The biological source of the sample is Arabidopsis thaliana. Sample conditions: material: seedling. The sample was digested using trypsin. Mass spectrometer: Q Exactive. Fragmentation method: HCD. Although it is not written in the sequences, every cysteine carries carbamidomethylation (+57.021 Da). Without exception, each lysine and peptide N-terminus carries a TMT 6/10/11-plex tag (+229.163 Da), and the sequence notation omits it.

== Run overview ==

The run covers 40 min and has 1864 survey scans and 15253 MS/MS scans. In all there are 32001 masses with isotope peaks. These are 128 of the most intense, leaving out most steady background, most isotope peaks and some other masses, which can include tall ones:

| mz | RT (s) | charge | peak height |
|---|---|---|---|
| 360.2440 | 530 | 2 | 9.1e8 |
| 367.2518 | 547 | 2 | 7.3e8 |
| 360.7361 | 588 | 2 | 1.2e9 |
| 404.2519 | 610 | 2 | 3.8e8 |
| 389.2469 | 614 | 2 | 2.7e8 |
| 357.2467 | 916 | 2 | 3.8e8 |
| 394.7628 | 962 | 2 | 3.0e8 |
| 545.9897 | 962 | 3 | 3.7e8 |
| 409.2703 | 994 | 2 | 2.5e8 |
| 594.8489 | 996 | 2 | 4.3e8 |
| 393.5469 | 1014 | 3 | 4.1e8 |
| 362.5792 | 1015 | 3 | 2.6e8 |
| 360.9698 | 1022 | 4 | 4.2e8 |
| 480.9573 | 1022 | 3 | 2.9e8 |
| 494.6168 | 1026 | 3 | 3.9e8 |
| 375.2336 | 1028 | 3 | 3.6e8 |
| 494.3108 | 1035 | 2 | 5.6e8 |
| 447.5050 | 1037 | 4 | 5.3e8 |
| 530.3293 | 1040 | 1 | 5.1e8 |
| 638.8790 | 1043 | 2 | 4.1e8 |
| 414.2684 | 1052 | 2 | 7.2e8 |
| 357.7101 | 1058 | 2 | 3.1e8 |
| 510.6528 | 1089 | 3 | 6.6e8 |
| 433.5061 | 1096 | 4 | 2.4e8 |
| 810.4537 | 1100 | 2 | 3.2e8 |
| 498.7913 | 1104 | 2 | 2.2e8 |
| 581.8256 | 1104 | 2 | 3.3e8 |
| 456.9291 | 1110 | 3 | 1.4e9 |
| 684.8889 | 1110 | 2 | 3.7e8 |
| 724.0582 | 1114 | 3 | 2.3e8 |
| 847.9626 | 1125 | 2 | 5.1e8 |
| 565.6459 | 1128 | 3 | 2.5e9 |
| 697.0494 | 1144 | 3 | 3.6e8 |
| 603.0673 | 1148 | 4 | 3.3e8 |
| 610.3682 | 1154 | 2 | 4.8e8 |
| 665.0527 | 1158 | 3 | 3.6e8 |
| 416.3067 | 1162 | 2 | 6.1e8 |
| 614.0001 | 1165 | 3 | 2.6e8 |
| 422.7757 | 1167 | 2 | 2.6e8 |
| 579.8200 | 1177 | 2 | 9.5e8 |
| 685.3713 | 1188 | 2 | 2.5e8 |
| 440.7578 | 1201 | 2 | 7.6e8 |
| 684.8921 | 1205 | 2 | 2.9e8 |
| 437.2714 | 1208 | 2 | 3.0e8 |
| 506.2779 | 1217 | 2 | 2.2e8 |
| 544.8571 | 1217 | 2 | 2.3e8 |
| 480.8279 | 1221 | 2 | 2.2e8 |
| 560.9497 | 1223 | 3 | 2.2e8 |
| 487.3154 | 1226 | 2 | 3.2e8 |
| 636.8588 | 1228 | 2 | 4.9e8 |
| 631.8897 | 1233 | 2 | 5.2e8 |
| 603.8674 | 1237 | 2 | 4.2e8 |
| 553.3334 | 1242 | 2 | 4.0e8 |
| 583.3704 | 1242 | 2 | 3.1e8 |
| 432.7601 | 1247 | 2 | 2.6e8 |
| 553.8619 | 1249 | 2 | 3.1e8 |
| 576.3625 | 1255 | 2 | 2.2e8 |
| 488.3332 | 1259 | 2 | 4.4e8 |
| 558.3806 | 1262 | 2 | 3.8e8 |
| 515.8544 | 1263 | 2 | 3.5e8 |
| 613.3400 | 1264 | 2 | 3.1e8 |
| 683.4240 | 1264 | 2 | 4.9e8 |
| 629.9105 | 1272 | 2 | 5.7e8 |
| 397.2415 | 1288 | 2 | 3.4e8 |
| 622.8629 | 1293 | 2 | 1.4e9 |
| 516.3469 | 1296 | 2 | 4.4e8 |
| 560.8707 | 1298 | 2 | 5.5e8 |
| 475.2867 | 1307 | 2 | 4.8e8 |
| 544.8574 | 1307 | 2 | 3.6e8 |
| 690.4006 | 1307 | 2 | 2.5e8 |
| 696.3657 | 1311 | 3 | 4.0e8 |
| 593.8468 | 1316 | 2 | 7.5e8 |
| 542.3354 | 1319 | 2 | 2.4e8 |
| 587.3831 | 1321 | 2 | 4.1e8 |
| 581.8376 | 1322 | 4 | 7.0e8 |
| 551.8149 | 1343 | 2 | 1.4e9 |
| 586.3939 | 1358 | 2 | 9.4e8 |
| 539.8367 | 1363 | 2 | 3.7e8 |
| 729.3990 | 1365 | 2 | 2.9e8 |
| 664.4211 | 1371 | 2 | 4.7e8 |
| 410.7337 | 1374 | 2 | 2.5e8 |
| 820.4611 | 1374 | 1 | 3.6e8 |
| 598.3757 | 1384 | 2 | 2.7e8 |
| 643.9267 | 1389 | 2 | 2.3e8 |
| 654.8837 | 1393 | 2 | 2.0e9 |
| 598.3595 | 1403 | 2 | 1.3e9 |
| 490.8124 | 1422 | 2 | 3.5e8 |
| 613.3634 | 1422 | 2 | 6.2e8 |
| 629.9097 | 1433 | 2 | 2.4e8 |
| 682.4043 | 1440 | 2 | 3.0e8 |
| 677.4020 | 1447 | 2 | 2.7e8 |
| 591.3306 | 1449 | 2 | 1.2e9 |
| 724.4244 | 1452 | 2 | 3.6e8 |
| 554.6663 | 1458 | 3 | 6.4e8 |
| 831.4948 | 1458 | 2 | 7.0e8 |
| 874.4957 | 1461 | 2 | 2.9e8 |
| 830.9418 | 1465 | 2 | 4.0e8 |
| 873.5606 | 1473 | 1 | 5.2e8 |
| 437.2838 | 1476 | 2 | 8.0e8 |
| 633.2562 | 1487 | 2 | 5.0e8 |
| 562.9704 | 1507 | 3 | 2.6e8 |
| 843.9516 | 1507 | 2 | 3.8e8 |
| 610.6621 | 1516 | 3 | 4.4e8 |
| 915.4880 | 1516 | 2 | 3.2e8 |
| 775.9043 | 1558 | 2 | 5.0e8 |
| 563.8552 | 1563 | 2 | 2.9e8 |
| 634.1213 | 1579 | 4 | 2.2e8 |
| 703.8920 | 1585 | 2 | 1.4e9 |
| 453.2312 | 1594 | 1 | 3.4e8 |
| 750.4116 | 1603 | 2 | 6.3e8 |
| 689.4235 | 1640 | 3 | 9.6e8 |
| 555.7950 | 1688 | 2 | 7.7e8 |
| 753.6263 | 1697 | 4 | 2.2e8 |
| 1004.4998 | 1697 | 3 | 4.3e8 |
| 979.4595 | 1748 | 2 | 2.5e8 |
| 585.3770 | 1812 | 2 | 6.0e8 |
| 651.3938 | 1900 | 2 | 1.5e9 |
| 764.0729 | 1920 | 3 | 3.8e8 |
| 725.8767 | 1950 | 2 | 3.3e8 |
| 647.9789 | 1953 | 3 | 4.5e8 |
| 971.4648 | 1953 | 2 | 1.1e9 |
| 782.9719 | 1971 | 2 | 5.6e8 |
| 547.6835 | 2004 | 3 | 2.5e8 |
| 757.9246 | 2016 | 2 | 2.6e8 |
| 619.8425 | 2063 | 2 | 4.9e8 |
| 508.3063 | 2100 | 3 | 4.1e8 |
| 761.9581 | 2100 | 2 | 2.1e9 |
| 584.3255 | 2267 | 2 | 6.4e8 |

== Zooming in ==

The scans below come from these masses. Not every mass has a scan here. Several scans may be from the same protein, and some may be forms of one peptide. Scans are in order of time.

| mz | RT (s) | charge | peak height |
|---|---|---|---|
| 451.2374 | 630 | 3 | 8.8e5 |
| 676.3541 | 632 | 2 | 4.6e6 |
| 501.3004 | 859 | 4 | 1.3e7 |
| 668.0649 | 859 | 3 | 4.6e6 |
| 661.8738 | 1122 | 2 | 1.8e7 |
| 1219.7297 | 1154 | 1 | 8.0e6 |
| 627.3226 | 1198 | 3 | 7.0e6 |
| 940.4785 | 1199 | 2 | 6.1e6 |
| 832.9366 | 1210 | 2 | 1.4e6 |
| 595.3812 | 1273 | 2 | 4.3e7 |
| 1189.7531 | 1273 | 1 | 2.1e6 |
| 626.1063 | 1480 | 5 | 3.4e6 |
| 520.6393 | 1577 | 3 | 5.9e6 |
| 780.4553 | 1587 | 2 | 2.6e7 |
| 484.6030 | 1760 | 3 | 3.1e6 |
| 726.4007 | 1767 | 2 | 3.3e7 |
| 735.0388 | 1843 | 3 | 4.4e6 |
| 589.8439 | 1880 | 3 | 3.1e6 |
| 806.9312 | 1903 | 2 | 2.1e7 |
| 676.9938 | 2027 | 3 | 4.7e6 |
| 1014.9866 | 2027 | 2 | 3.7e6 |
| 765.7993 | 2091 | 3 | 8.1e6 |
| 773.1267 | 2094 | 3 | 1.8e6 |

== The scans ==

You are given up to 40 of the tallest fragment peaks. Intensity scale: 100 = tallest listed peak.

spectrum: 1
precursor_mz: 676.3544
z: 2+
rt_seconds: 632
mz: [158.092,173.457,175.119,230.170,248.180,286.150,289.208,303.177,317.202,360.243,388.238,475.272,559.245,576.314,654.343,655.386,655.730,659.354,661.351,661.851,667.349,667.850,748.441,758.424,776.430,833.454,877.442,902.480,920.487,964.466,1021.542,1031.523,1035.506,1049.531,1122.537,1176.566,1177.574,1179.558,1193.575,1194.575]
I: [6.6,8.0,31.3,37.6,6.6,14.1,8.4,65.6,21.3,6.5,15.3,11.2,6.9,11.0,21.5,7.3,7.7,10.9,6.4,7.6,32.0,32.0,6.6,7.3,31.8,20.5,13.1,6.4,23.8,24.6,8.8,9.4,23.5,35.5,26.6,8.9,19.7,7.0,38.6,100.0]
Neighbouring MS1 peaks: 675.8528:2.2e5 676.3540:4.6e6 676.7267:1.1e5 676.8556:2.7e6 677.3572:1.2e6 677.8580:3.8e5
Peak annotations: 175.119 [y1 +R]; 303.177 [y2 +Q]; 877.442 [y8]; 964.466 [y9 +S]; 1035.506 [y10 +A]; 317.202 [b1 +S]; 388.238 [b2 +A]; 475.272 [b3 +S]; 576.314 [b4 +T]; 776.430 [b6 +TV]; 833.454 [b7 +G]; 920.487 [b8 +S]; 1049.531 [b9 +E]; 158.092 [y1-NH3]; 286.150 [y2-NH3]; 559.245 [y5-NH3]; 659.354 [b5-H2O]; 758.424 [b6-H2O]; 902.480 [b8-H2O]; 1031.523 [b9-H2O]; 289.208 [a1]; 360.243 [a2]; 748.441 [a6]; 667.349 [precursor-H2O++]; 230.170 [intact tag]; 667.850 [precursor-H2O++ iso1]
Candidates:
- SASTTVGSEQR: confident
Protein: Phosphoserine aminotransferase 2, chloroplastic (PSAT2, Q9SHP0)

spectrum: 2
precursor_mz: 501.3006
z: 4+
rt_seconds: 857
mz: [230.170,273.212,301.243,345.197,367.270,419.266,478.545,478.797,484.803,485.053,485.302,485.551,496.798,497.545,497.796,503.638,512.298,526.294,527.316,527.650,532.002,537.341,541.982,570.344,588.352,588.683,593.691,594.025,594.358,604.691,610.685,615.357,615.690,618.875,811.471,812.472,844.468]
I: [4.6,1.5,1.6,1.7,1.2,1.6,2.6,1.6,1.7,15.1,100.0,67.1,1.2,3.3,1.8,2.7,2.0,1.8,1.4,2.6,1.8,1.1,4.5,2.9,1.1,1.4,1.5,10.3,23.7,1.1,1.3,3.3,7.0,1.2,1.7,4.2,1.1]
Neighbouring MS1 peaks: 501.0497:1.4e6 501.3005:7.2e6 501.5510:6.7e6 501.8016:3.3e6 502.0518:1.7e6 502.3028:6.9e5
Peak annotations: 367.270 [y2++ +KK]; 345.197 [b1 +D]; 526.294 [b5++]; 485.302 [precursor-CH4SO++++]; 496.798 [precursor-H2O++++]; 230.170 [intact tag]; 485.551 [precursor-CH4SO++++ iso1]
Candidates:
- DKYGEAM[+15.9949]KK: fairly confident
Protein: adenosine kinase (AT9943_LOCUS18202, A0A7G2F5E9) (or a close relative)

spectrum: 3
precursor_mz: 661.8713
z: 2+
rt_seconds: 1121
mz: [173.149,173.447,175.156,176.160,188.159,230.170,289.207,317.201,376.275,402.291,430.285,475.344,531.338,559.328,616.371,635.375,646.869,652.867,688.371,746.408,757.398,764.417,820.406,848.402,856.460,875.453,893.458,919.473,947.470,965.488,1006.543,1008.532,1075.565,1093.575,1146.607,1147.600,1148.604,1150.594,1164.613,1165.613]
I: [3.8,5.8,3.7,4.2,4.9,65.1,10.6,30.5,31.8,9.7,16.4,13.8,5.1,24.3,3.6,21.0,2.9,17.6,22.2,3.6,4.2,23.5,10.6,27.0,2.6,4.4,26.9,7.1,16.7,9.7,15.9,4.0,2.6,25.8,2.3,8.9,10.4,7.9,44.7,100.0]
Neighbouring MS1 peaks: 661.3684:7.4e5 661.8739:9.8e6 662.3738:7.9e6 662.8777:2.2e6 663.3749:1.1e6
Peak annotations: 376.275 [y1 +K]; 475.344 [y2 +V]; 635.375 [y3 +C]; 764.417 [y4 +E]; 893.458 [y5 +E]; 1006.543 [y6 +I]; 317.201 [b1 +S]; 430.285 [b2 +I]; 559.328 [b3 +E]; 688.371 [b4 +E]; 848.402 [b5 +C]; 947.470 [b6 +V]; 746.408 [y4-H2O]; 875.453 [y5-H2O]; 289.207 [a1]; 402.291 [a2]; 531.338 [a3]; 820.406 [a5]; 919.473 [a6]; 652.867 [precursor-H2O++]; 230.170 [intact tag]
Candidates:
- SIEECVK: confident
Protein: adenosine kinase (AT9943_LOCUS18202, A0A7G2F5E9)

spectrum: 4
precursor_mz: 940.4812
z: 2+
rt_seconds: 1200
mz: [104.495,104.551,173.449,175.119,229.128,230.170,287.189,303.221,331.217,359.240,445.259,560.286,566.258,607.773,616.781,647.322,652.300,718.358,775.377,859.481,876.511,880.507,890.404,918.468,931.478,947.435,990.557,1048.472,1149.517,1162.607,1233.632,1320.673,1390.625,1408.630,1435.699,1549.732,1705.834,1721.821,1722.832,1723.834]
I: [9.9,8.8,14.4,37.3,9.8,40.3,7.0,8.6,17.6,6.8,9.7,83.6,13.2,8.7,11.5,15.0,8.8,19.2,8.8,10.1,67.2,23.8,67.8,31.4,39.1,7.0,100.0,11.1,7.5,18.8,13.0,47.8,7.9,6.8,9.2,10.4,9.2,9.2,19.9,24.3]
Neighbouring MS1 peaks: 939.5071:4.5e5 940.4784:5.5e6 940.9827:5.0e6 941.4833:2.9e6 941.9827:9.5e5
Peak annotations: 175.119 [y1 +R]; 359.240 [y3 +LA]; 990.557 [y10]; 1162.607 [y12 +GD]; 1233.632 [y13 +A]; 1320.673 [y14 +S]; 1435.699 [y15 +D]; 1549.732 [y16 +N]; 331.217 [b1 +T]; 445.259 [b2 +N]; 560.286 [b3 +D]; 647.322 [b4 +S]; 718.358 [b5 +A]; 775.377 [b6 +G]; 890.404 [b7 +D]; 947.435 [b8 +G]; 1048.472 [b9 +T]; 1149.517 [b10 +T]; 1408.630 [b13 +TAS]; 1705.834 [b16 +ILA]; 229.128 [y2-NH3]; 1390.625 [b13-H2O]; 303.221 [a1]; 931.478 [precursor-H2O++]; 230.170 [intact tag]
Candidates:
- TNDSAGDGTTTASILAR: confident
Protein: Chaperonin 60 subunit alpha 1, chloroplastic (CPN60A1, P21238)

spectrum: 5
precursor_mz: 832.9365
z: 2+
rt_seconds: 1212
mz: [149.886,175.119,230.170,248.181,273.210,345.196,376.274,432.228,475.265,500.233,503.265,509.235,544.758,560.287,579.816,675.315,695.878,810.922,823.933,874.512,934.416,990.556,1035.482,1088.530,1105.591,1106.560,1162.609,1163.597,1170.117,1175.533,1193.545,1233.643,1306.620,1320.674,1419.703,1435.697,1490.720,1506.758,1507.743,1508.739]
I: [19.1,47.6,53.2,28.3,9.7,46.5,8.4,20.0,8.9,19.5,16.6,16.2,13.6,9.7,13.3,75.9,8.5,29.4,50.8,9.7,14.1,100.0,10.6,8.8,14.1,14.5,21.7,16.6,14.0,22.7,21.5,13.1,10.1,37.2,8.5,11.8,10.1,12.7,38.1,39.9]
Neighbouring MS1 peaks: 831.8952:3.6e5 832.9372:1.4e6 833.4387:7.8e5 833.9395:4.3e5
Compared with scan 4, the neutral mass is about 215.09 Da lighter. The peaks in common include that scan's y1, y10, y12, y13 and y14. Shifted by that mass: scan 4's b3 to 345.196 (b1 here), b4 to 432.228 (b2 here), b5 to 503.265 (b3 here), b6 to 560.287 (b4 here), b7 to 675.315 (b5 here).
Peak annotations: 175.119 [y1 +R]; 990.556 [y10]; 1105.591 [y11 +D]; 1162.609 [y12 +G]; 1233.643 [y13 +A]; 1320.674 [y14 +S]; 345.196 [b1 +D]; 432.228 [b2 +S]; 503.265 [b3 +A]; 560.287 [b4 +G]; 675.315 [b5 +D]; 1035.482 [b9]; 1193.545 [b11 +AS]; 1306.620 [b12 +I]; 1419.703 [b13 +L]; 1175.533 [b11-H2O]; 475.265 [a3]; 823.933 [precursor-H2O++]; 230.170 [intact tag]
Candidates:
- DSAGDGTTTASILAR: confident
Protein: Chaperonin 60 subunit alpha 1, chloroplastic (CPN60A1, P21238)

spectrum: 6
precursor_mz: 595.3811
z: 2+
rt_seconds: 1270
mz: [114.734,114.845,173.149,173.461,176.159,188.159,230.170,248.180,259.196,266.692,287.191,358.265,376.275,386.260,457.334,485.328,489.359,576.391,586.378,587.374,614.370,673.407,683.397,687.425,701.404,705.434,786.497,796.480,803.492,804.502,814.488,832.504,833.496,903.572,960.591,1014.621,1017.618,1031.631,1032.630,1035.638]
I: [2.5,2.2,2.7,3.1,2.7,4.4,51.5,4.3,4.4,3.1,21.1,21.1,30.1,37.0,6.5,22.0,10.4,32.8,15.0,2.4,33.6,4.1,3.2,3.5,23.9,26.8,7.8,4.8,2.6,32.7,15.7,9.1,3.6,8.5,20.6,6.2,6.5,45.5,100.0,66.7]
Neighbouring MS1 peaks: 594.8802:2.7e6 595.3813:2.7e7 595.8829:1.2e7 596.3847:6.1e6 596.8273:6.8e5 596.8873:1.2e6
Peak annotations: 376.275 [y1 +K]; 489.359 [y2 +L]; 576.391 [y3 +S]; 705.434 [y4 +E]; 804.502 [y5 +V]; 903.572 [y6 +V]; 287.191 [b1 +G]; 386.260 [b2 +V]; 485.328 [b3 +V]; 614.370 [b4 +E]; 701.404 [b5 +S]; 814.488 [b6 +L]; 687.425 [y4-H2O]; 786.497 [y5-H2O]; 683.397 [b5-H2O]; 796.480 [b6-H2O]; 259.196 [a1]; 358.265 [a2]; 457.334 [a3]; 673.407 [a5]; 586.378 [precursor-H2O++]; 230.170 [intact tag]
Candidates:
- GVVESLK: confident
Protein: adenosine kinase (AT9943_LOCUS18202, A0A7G2F5E9) (or a close relative)

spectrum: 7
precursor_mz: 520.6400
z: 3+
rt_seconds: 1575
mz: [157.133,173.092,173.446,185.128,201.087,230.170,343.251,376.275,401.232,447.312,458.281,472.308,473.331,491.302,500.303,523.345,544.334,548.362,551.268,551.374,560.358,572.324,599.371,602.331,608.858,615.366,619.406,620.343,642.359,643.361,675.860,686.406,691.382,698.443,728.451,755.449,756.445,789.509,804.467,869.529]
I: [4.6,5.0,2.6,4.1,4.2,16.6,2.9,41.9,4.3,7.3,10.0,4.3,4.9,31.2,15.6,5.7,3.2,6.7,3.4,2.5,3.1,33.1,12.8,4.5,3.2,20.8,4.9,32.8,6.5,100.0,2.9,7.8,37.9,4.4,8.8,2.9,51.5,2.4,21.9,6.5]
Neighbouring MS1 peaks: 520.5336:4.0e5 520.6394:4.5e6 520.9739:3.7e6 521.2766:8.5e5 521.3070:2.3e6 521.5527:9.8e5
Peak annotations: 376.275 [y1 +K]; 491.302 [y2 +D]; 620.343 [y3 +E]; 691.382 [y4 +A]; 804.467 [y5 +L]; 343.251 [b1 +L]; 458.281 [b2 +N[+0.9840]]; 572.324 [b3 +N]; 643.361 [b4 +A]; 756.445 [b5 +I]; 869.529 [b6 +L]; 602.331 [y3-H2O]; 544.334 [a3]; 615.366 [a4]; 728.451 [a5]; 157.133 [internal AI-CO]; 173.092 [internal AE-CO]; 185.128 [internal AI]; 201.087 [internal AE]; 230.170 [intact tag]
Candidates:
- LN[+0.9840]NAILAEDK: fairly confident
Protein: adenosine kinase (AT9943_LOCUS18202, A0A7G2F5E9) (or a close relative)

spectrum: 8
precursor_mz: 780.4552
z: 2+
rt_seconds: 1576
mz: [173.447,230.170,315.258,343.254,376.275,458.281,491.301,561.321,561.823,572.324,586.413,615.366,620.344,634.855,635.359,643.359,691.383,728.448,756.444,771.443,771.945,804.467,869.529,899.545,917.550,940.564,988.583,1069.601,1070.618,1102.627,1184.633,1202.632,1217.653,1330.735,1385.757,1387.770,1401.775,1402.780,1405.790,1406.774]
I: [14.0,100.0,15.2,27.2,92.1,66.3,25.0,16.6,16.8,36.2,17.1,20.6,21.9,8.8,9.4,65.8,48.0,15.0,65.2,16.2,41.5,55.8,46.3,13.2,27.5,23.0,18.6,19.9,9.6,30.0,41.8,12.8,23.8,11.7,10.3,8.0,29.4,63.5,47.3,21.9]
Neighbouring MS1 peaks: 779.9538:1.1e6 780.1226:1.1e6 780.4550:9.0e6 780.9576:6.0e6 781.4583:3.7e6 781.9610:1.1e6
Same neutral mass as scan 7, in a different charge state and at about the same time. The peaks in common include scan 7's b4, b5, b6, y1, y2, y3, y4 and y5.
Peak annotations: 376.275 [y1 +K]; 491.301 [y2 +D]; 620.344 [y3 +E]; 691.383 [y4 +A]; 804.467 [y5 +L]; 917.550 [y6 +I]; 988.583 [y7 +A]; 1102.627 [y8 +N]; 1217.653 [y9 +N[+0.9840]]; 343.254 [b1 +L]; 458.281 [b2 +N[+0.9840]]; 572.324 [b3 +N]; 643.359 [b4 +A]; 756.444 [b5 +I]; 869.529 [b6 +L]; 940.564 [b7 +A]; 1069.601 [b8 +E]; 1184.633 [b9 +D]; 899.545 [y6-H2O]; 315.258 [a1]; 615.366 [a4]; 728.448 [a5]; 771.443 [precursor-H2O++]; 771.945 [precursor-NH3++]; 230.170 [intact tag]
Candidates:
- LN[+0.9840]NAILAEDK: confident
Protein: adenosine kinase (AT9943_LOCUS18202, A0A7G2F5E9) (or a close relative)

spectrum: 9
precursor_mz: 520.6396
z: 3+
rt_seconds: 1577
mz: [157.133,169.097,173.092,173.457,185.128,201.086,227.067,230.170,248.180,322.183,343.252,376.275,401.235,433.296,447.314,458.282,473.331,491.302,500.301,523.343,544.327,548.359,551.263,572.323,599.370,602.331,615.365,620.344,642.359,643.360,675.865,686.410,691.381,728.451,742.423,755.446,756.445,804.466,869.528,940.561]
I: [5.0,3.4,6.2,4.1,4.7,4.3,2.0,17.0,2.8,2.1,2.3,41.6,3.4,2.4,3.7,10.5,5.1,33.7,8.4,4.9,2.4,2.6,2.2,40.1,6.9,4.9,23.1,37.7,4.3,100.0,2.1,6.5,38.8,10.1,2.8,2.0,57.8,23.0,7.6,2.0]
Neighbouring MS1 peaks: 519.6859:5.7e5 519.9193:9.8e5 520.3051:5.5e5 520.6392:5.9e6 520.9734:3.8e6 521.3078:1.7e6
Same neutral mass as scan 8, in a different charge state and at about the same time. The peaks in common include scan 8's b5, b6, b7, y1, y2, y3, y4 and y5.
Peak annotations: 376.275 [y1 +K]; 491.302 [y2 +D]; 620.344 [y3 +E]; 691.381 [y4 +A]; 804.466 [y5 +L]; 343.252 [b1 +L]; 458.282 [b2 +N[+0.9840]]; 572.323 [b3 +N]; 643.360 [b4 +A]; 756.445 [b5 +I]; 869.528 [b6 +L]; 940.561 [b7 +A]; 602.331 [y3-H2O]; 544.327 [a3]; 615.365 [a4]; 728.451 [a5]; 157.133 [internal AI-CO]; 173.092 [internal AE-CO]; 185.128 [internal AI]; 201.086 [internal AE]; 230.170 [intact tag]
Candidates:
- LN[+0.9840]NAILAEDK: fairly confident
Protein: adenosine kinase (AT9943_LOCUS18202, A0A7G2F5E9) (or a close relative)

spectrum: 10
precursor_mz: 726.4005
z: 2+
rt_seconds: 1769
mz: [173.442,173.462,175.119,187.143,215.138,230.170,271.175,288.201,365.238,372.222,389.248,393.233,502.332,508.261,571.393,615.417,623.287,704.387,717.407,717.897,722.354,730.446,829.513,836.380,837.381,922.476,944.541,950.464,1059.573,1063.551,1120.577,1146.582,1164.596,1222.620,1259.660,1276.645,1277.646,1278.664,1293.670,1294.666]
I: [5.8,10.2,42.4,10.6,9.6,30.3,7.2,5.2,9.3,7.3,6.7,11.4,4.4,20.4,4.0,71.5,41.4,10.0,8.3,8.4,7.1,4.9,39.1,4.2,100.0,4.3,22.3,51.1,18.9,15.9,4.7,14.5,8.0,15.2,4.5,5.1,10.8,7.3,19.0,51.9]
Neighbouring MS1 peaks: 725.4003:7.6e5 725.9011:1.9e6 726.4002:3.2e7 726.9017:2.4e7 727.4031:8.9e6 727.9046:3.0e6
Peak annotations: 175.119 [y1 +R]; 288.201 [y2 +I]; 389.248 [y3 +T]; 502.332 [y4 +I]; 615.417 [y5 +L]; 730.446 [y6 +D]; 829.513 [y7 +V]; 944.541 [y8 +D]; 1059.573 [y9 +D]; 393.233 [b1 +Y]; 508.261 [b2 +D]; 623.287 [b3 +D]; 722.354 [b4 +V]; 837.381 [b5 +D]; 950.464 [b6 +L]; 1063.551 [b7 +I]; 1164.596 [b8 +T]; 271.175 [y2-NH3]; 372.222 [y3-NH3]; 1146.582 [b8-H2O]; 1259.660 [b9-H2O]; 365.238 [a1]; 922.476 [a6]; 187.143 [internal IT-CO]; 215.138 [internal IT]; 230.170 [intact tag]
Candidates:
- YDDVDLITIR: confident
Protein: adenosine kinase (AT9943_LOCUS18202, A0A7G2F5E9) (or a close relative)

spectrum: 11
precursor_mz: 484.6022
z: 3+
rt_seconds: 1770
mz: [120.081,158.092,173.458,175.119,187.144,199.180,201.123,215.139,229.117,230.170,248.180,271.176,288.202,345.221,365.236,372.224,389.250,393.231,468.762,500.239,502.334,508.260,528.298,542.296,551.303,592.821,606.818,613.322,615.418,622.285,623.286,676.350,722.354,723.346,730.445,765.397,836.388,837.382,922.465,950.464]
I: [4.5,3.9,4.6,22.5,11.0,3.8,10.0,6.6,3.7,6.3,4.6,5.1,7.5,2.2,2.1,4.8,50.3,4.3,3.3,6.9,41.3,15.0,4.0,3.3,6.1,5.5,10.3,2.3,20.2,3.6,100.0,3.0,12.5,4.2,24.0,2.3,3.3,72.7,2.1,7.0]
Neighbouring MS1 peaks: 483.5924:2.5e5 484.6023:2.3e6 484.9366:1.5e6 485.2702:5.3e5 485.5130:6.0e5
The same neutral mass as scan 10, at another charge and at about the same time. The peaks in common include scan 10's b5, b6, y1, y2, y3, y4, y5 and y6.
Peak annotations: 175.119 [y1 +R]; 288.202 [y2 +I]; 389.250 [y3 +T]; 502.334 [y4 +I]; 615.418 [y5 +L]; 730.445 [y6 +D]; 393.231 [b1 +Y]; 508.260 [b2 +D]; 623.286 [b3 +D]; 722.354 [b4 +V]; 837.382 [b5 +D]; 950.464 [b6 +L]; 158.092 [y1-NH3]; 271.176 [y2-NH3]; 372.224 [y3-NH3]; 365.236 [a1]; 922.465 [a6]; 187.144 [internal IT-CO]; 201.123 [internal DL-CO]; 215.139 [internal IT]; 229.117 [internal DL]; 230.170 [intact tag]
Candidates:
- YDDVDLITIR: confident
Protein: adenosine kinase (AT9943_LOCUS18202, A0A7G2F5E9) (or a close relative)

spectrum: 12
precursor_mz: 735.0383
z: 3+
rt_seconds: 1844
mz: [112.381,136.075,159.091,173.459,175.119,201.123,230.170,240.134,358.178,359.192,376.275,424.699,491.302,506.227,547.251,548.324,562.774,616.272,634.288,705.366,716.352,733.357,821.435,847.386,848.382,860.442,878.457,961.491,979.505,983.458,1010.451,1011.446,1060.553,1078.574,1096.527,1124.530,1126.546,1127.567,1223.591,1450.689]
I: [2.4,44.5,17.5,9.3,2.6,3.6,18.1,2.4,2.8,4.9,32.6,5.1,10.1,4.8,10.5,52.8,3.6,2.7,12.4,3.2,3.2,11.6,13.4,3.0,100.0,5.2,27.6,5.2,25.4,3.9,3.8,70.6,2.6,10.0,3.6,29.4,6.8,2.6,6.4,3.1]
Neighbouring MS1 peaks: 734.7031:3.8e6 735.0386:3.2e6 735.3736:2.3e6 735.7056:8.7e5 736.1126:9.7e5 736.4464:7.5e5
Peak annotations: 376.275 [y1 +K]; 491.302 [y2 +D]; 548.324 [y3 +G]; 821.435 [y5 +SW]; 878.457 [y6 +G]; 979.505 [y7 +T]; 1078.574 [y8 +V]; 547.251 [b3 +SDD]; 634.288 [b4 +S]; 733.357 [b5 +V]; 848.382 [b6 +D]; 1011.446 [b7 +Y]; 1124.530 [b8 +I]; 1223.591 [b9 +V]; 359.192 [y4-NH3++]; 860.442 [y6-H2O]; 961.491 [y7-H2O]; 1060.553 [y8-H2O]; 616.272 [b4-H2O]; 1450.689 [b12-H2O]; 705.366 [a5]; 983.458 [a7]; 201.123 [internal VT]; 136.075 [Y immonium]; 159.091 [W immonium]; 230.170 [intact tag]
Candidates:
- SDDSVDYIVTGSWGDK at M+1: confident
Protein: Phosphoserine aminotransferase 2, chloroplastic (PSAT2, Q9SHP0)

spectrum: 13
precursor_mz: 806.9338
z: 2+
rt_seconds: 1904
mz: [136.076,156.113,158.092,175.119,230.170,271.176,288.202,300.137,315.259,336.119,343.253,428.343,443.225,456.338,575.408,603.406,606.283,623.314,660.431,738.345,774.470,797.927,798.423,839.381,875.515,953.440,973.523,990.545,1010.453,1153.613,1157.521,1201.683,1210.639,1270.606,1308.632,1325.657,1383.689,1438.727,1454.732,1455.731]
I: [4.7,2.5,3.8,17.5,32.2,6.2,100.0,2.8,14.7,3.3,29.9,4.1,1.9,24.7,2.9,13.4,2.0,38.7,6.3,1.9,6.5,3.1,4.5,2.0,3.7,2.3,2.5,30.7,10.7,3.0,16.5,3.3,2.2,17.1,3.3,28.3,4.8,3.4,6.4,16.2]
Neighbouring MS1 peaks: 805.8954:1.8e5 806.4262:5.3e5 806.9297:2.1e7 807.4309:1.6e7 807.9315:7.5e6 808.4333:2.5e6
Peak annotations: 175.119 [y1 +R]; 288.202 [y2 +L]; 623.314 [y5 +YGD]; 738.345 [y6 +D]; 839.381 [y7 +T]; 953.440 [y8 +N]; 1010.453 [y9 +G]; 1157.521 [y10 +F]; 1270.606 [y11 +L]; 343.253 [b1 +L]; 456.338 [b2 +L]; 603.406 [b3 +F]; 660.431 [b4 +G]; 774.470 [b5 +N]; 875.515 [b6 +T]; 990.545 [b7 +D]; 1153.613 [b8 +Y]; 1210.639 [b9 +G]; 1325.657 [b10 +D]; 158.092 [y1-NH3]; 271.176 [y2-NH3]; 443.225 [y4-NH3]; 606.283 [y5-NH3]; 973.523 [b7-NH3]; 1308.632 [b10-NH3]; 315.259 [a1]; 428.343 [a2]; 575.408 [a3]; 797.927 [precursor-H2O++]; 798.423 [precursor-NH3++]; 336.119 [internal DYG]; 136.076 [Y immonium]; 230.170 [intact tag]
Candidates:
- LLFGNTDYGDLR: confident
Protein: Probable bifunctional methylthioribulose-1-phosphate dehydratase/enolase-phosphatase E1 (At5g53850, Q9FN41)

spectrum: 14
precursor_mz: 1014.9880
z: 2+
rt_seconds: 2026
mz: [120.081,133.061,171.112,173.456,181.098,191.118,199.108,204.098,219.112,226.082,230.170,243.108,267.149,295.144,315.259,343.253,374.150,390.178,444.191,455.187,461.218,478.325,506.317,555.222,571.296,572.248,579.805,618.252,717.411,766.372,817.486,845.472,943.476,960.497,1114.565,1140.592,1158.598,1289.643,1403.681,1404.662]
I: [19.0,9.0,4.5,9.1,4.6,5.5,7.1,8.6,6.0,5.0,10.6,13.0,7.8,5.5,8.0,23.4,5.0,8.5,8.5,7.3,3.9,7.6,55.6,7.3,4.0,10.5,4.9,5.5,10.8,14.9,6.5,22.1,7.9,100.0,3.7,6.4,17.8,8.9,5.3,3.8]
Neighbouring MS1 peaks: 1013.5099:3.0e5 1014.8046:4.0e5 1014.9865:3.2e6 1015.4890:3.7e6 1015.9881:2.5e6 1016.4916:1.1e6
Peak annotations: 133.061 [y1 +N]; 204.098 [y2 +A]; 343.253 [b1 +L]; 506.317 [b2 +Y]; 717.411 [b4 +PN]; 845.472 [b5 +Q]; 960.497 [b6 +D]; 1158.598 [b8 +PT]; 1289.643 [b9 +M]; 1403.681 [b10 +N]; 943.476 [b6-NH3]; 1140.592 [b8-H2O]; 315.259 [a1]; 478.325 [a2]; 171.112 [internal PT-CO]; 181.098 [internal PT-H2O]; 191.118 [internal FA-CO]; 199.108 [internal PT]; 219.112 [internal FA]; 243.108 [internal NQ]; 267.149 [internal FF-CO]; 295.144 [internal FF]; 374.150 [internal MNQ]; 390.178 [internal NQF]; 444.191 [internal PTMN]; 455.187 [internal PNQD]; 572.248 [internal PTMNQ]; 120.081 [F immonium]; 230.170 [intact tag]
Candidates:
- LYPNQDPTMNQFFAN: confident
Protein: Peroxidase 12 (PER12, Q96520)

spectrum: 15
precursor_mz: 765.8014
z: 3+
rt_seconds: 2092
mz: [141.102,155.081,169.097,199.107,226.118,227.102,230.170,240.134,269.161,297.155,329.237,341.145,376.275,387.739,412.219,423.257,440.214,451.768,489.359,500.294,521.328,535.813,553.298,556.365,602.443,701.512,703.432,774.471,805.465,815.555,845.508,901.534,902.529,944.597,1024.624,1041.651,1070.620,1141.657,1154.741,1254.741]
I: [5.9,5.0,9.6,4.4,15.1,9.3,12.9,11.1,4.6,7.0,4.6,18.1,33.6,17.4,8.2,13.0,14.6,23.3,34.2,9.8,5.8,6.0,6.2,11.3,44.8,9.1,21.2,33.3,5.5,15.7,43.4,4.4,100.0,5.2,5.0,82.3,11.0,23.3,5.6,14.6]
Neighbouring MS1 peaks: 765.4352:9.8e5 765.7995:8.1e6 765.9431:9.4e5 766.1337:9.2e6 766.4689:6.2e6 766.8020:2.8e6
Peak annotations: 376.275 [y1 +K]; 489.359 [y2 +L]; 602.443 [y3 +L]; 701.512 [y4 +V]; 815.555 [y5 +N]; 944.597 [y6 +E]; 1041.651 [y7 +P]; 521.328 [y7++]; 1154.741 [y8 +L]; 329.237 [b1 +V]; 556.365 [b3 +IN]; 703.432 [b4 +F]; 774.471 [b5 +A]; 845.508 [b6 +A]; 902.529 [b7 +G]; 1070.620 [b9 +PA]; 1141.657 [b10 +A]; 1254.741 [b11 +L]; 1024.624 [y7-NH3]; 141.102 [internal PA-CO]; 155.081 [internal GP]; 169.097 [internal PA]; 199.107 [internal PE-CO]; 226.118 [internal AGP]; 227.102 [internal PE]; 240.134 [internal PAA]; 297.155 [internal AAGP]; 341.145 [internal PEN]; 440.214 [internal PENV]; 553.298 [internal PENVL]; 230.170 [intact tag]
Candidates:
- VINFAAGPAALPENVLLK: confident
Protein: Phosphoserine aminotransferase 2, chloroplastic (PSAT2, Q9SHP0)

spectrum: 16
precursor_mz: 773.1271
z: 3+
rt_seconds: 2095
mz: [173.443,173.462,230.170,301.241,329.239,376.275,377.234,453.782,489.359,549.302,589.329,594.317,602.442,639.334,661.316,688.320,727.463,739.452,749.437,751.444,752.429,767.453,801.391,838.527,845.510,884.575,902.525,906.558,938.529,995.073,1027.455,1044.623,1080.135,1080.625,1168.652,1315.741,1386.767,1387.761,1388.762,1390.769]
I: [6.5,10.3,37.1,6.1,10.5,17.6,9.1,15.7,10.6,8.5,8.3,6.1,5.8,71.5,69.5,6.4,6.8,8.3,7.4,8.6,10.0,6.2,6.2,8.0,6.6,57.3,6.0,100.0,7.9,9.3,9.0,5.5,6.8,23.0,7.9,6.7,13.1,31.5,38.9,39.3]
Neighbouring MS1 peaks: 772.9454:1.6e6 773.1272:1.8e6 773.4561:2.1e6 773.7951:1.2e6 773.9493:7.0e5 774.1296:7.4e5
Peak annotations: 376.275 [y1 +K]; 489.359 [y2 +L]; 602.442 [y3 +L]; 938.529 [y16++]; 995.073 [y17++ +I]; 329.239 [b1 +V]; 845.510 [b6]; 902.525 [b7 +G]; 301.241 [a1]; 767.453 [precursor-NH3+++]; 230.170 [intact tag]
Candidates:
- VINFAAGPAALPENVLLK plus a sodium ion in place of a proton (+21.982 Da), site not determined: tentative
Protein: Phosphoserine aminotransferase 2, chloroplastic (PSAT2, Q9SHP0), if the peptide is right

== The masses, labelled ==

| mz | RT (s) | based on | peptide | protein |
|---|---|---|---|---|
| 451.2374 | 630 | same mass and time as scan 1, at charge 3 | SASTTVGSEQR | PSAT2 |
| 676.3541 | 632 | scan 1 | SASTTVGSEQR | PSAT2 |
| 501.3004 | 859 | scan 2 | DKYGEAM[+15.9949]KK | adenosine kinase (A0A7G2F5E9) (or a close relative) |
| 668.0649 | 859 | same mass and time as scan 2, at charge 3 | DKYGEAM[+15.9949]KK | adenosine kinase (A0A7G2F5E9) (or a close relative) |
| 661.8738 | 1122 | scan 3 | SIEECVK | adenosine kinase (A0A7G2F5E9) |
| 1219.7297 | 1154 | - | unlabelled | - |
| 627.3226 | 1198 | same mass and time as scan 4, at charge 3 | TNDSAGDGTTTASILAR | CPN60A1 |
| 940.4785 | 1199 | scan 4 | TNDSAGDGTTTASILAR | CPN60A1 |
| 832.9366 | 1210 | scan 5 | DSAGDGTTTASILAR | CPN60A1 |
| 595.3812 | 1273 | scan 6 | GVVESLK | adenosine kinase (A0A7G2F5E9) (or a close relative) |
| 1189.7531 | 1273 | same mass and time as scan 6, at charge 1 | GVVESLK | adenosine kinase (A0A7G2F5E9) (or a close relative) |
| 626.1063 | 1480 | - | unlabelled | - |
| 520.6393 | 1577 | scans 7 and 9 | LN[+0.9840]NAILAEDK | adenosine kinase (A0A7G2F5E9) (or a close relative) |
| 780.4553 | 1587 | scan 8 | LN[+0.9840]NAILAEDK | adenosine kinase (A0A7G2F5E9) (or a close relative) |
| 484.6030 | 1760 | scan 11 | YDDVDLITIR | adenosine kinase (A0A7G2F5E9) (or a close relative) |
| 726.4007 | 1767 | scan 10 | YDDVDLITIR | adenosine kinase (A0A7G2F5E9) (or a close relative) |
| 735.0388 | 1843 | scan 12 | SDDSVDYIVTGSWGDK at M+1 | PSAT2 |
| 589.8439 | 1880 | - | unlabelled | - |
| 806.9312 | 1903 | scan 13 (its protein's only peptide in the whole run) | LLFGNTDYGDLR | At5g53850 (rests on one peptide) |
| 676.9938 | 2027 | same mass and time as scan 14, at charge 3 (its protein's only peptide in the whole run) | LYPNQDPTMNQFFAN | PER12 (rests on one peptide) |
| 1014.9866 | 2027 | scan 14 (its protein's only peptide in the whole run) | LYPNQDPTMNQFFAN | PER12 (rests on one peptide) |
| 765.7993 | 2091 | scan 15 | VINFAAGPAALPENVLLK | PSAT2 |
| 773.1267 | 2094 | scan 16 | VINFAAGPAALPENVLLK with a sodium ion in place of a proton (+21.982 Da) (unlocalised) (only a guess) | PSAT2, if the peptide is right |

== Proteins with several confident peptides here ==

- Scans 1, 12 and 15: 3 peptides of Phosphoserine aminotransferase 2, chloroplastic (PSAT2, Q9SHP0). These scans cover residues 52-80 and 149-164 of its 422 residues. Scan 16 may belong here too.
- Scans 2, 3, 6, 7, 8, 9, 10 and 11: 5 peptides of adenosine kinase (AT9943_LOCUS18202, A0A7G2F5E9). These scans cover residues 149-158, 175-181, 403-412, 454-462 and 670-676 of its 700 residues. 4 of the peptides could also come from a close relative.
- Scans 4 and 5: 2 peptides of Chaperonin 60 subunit alpha 1, chloroplastic (CPN60A1, P21238). These scans cover residues 125-141 of its 586 residues.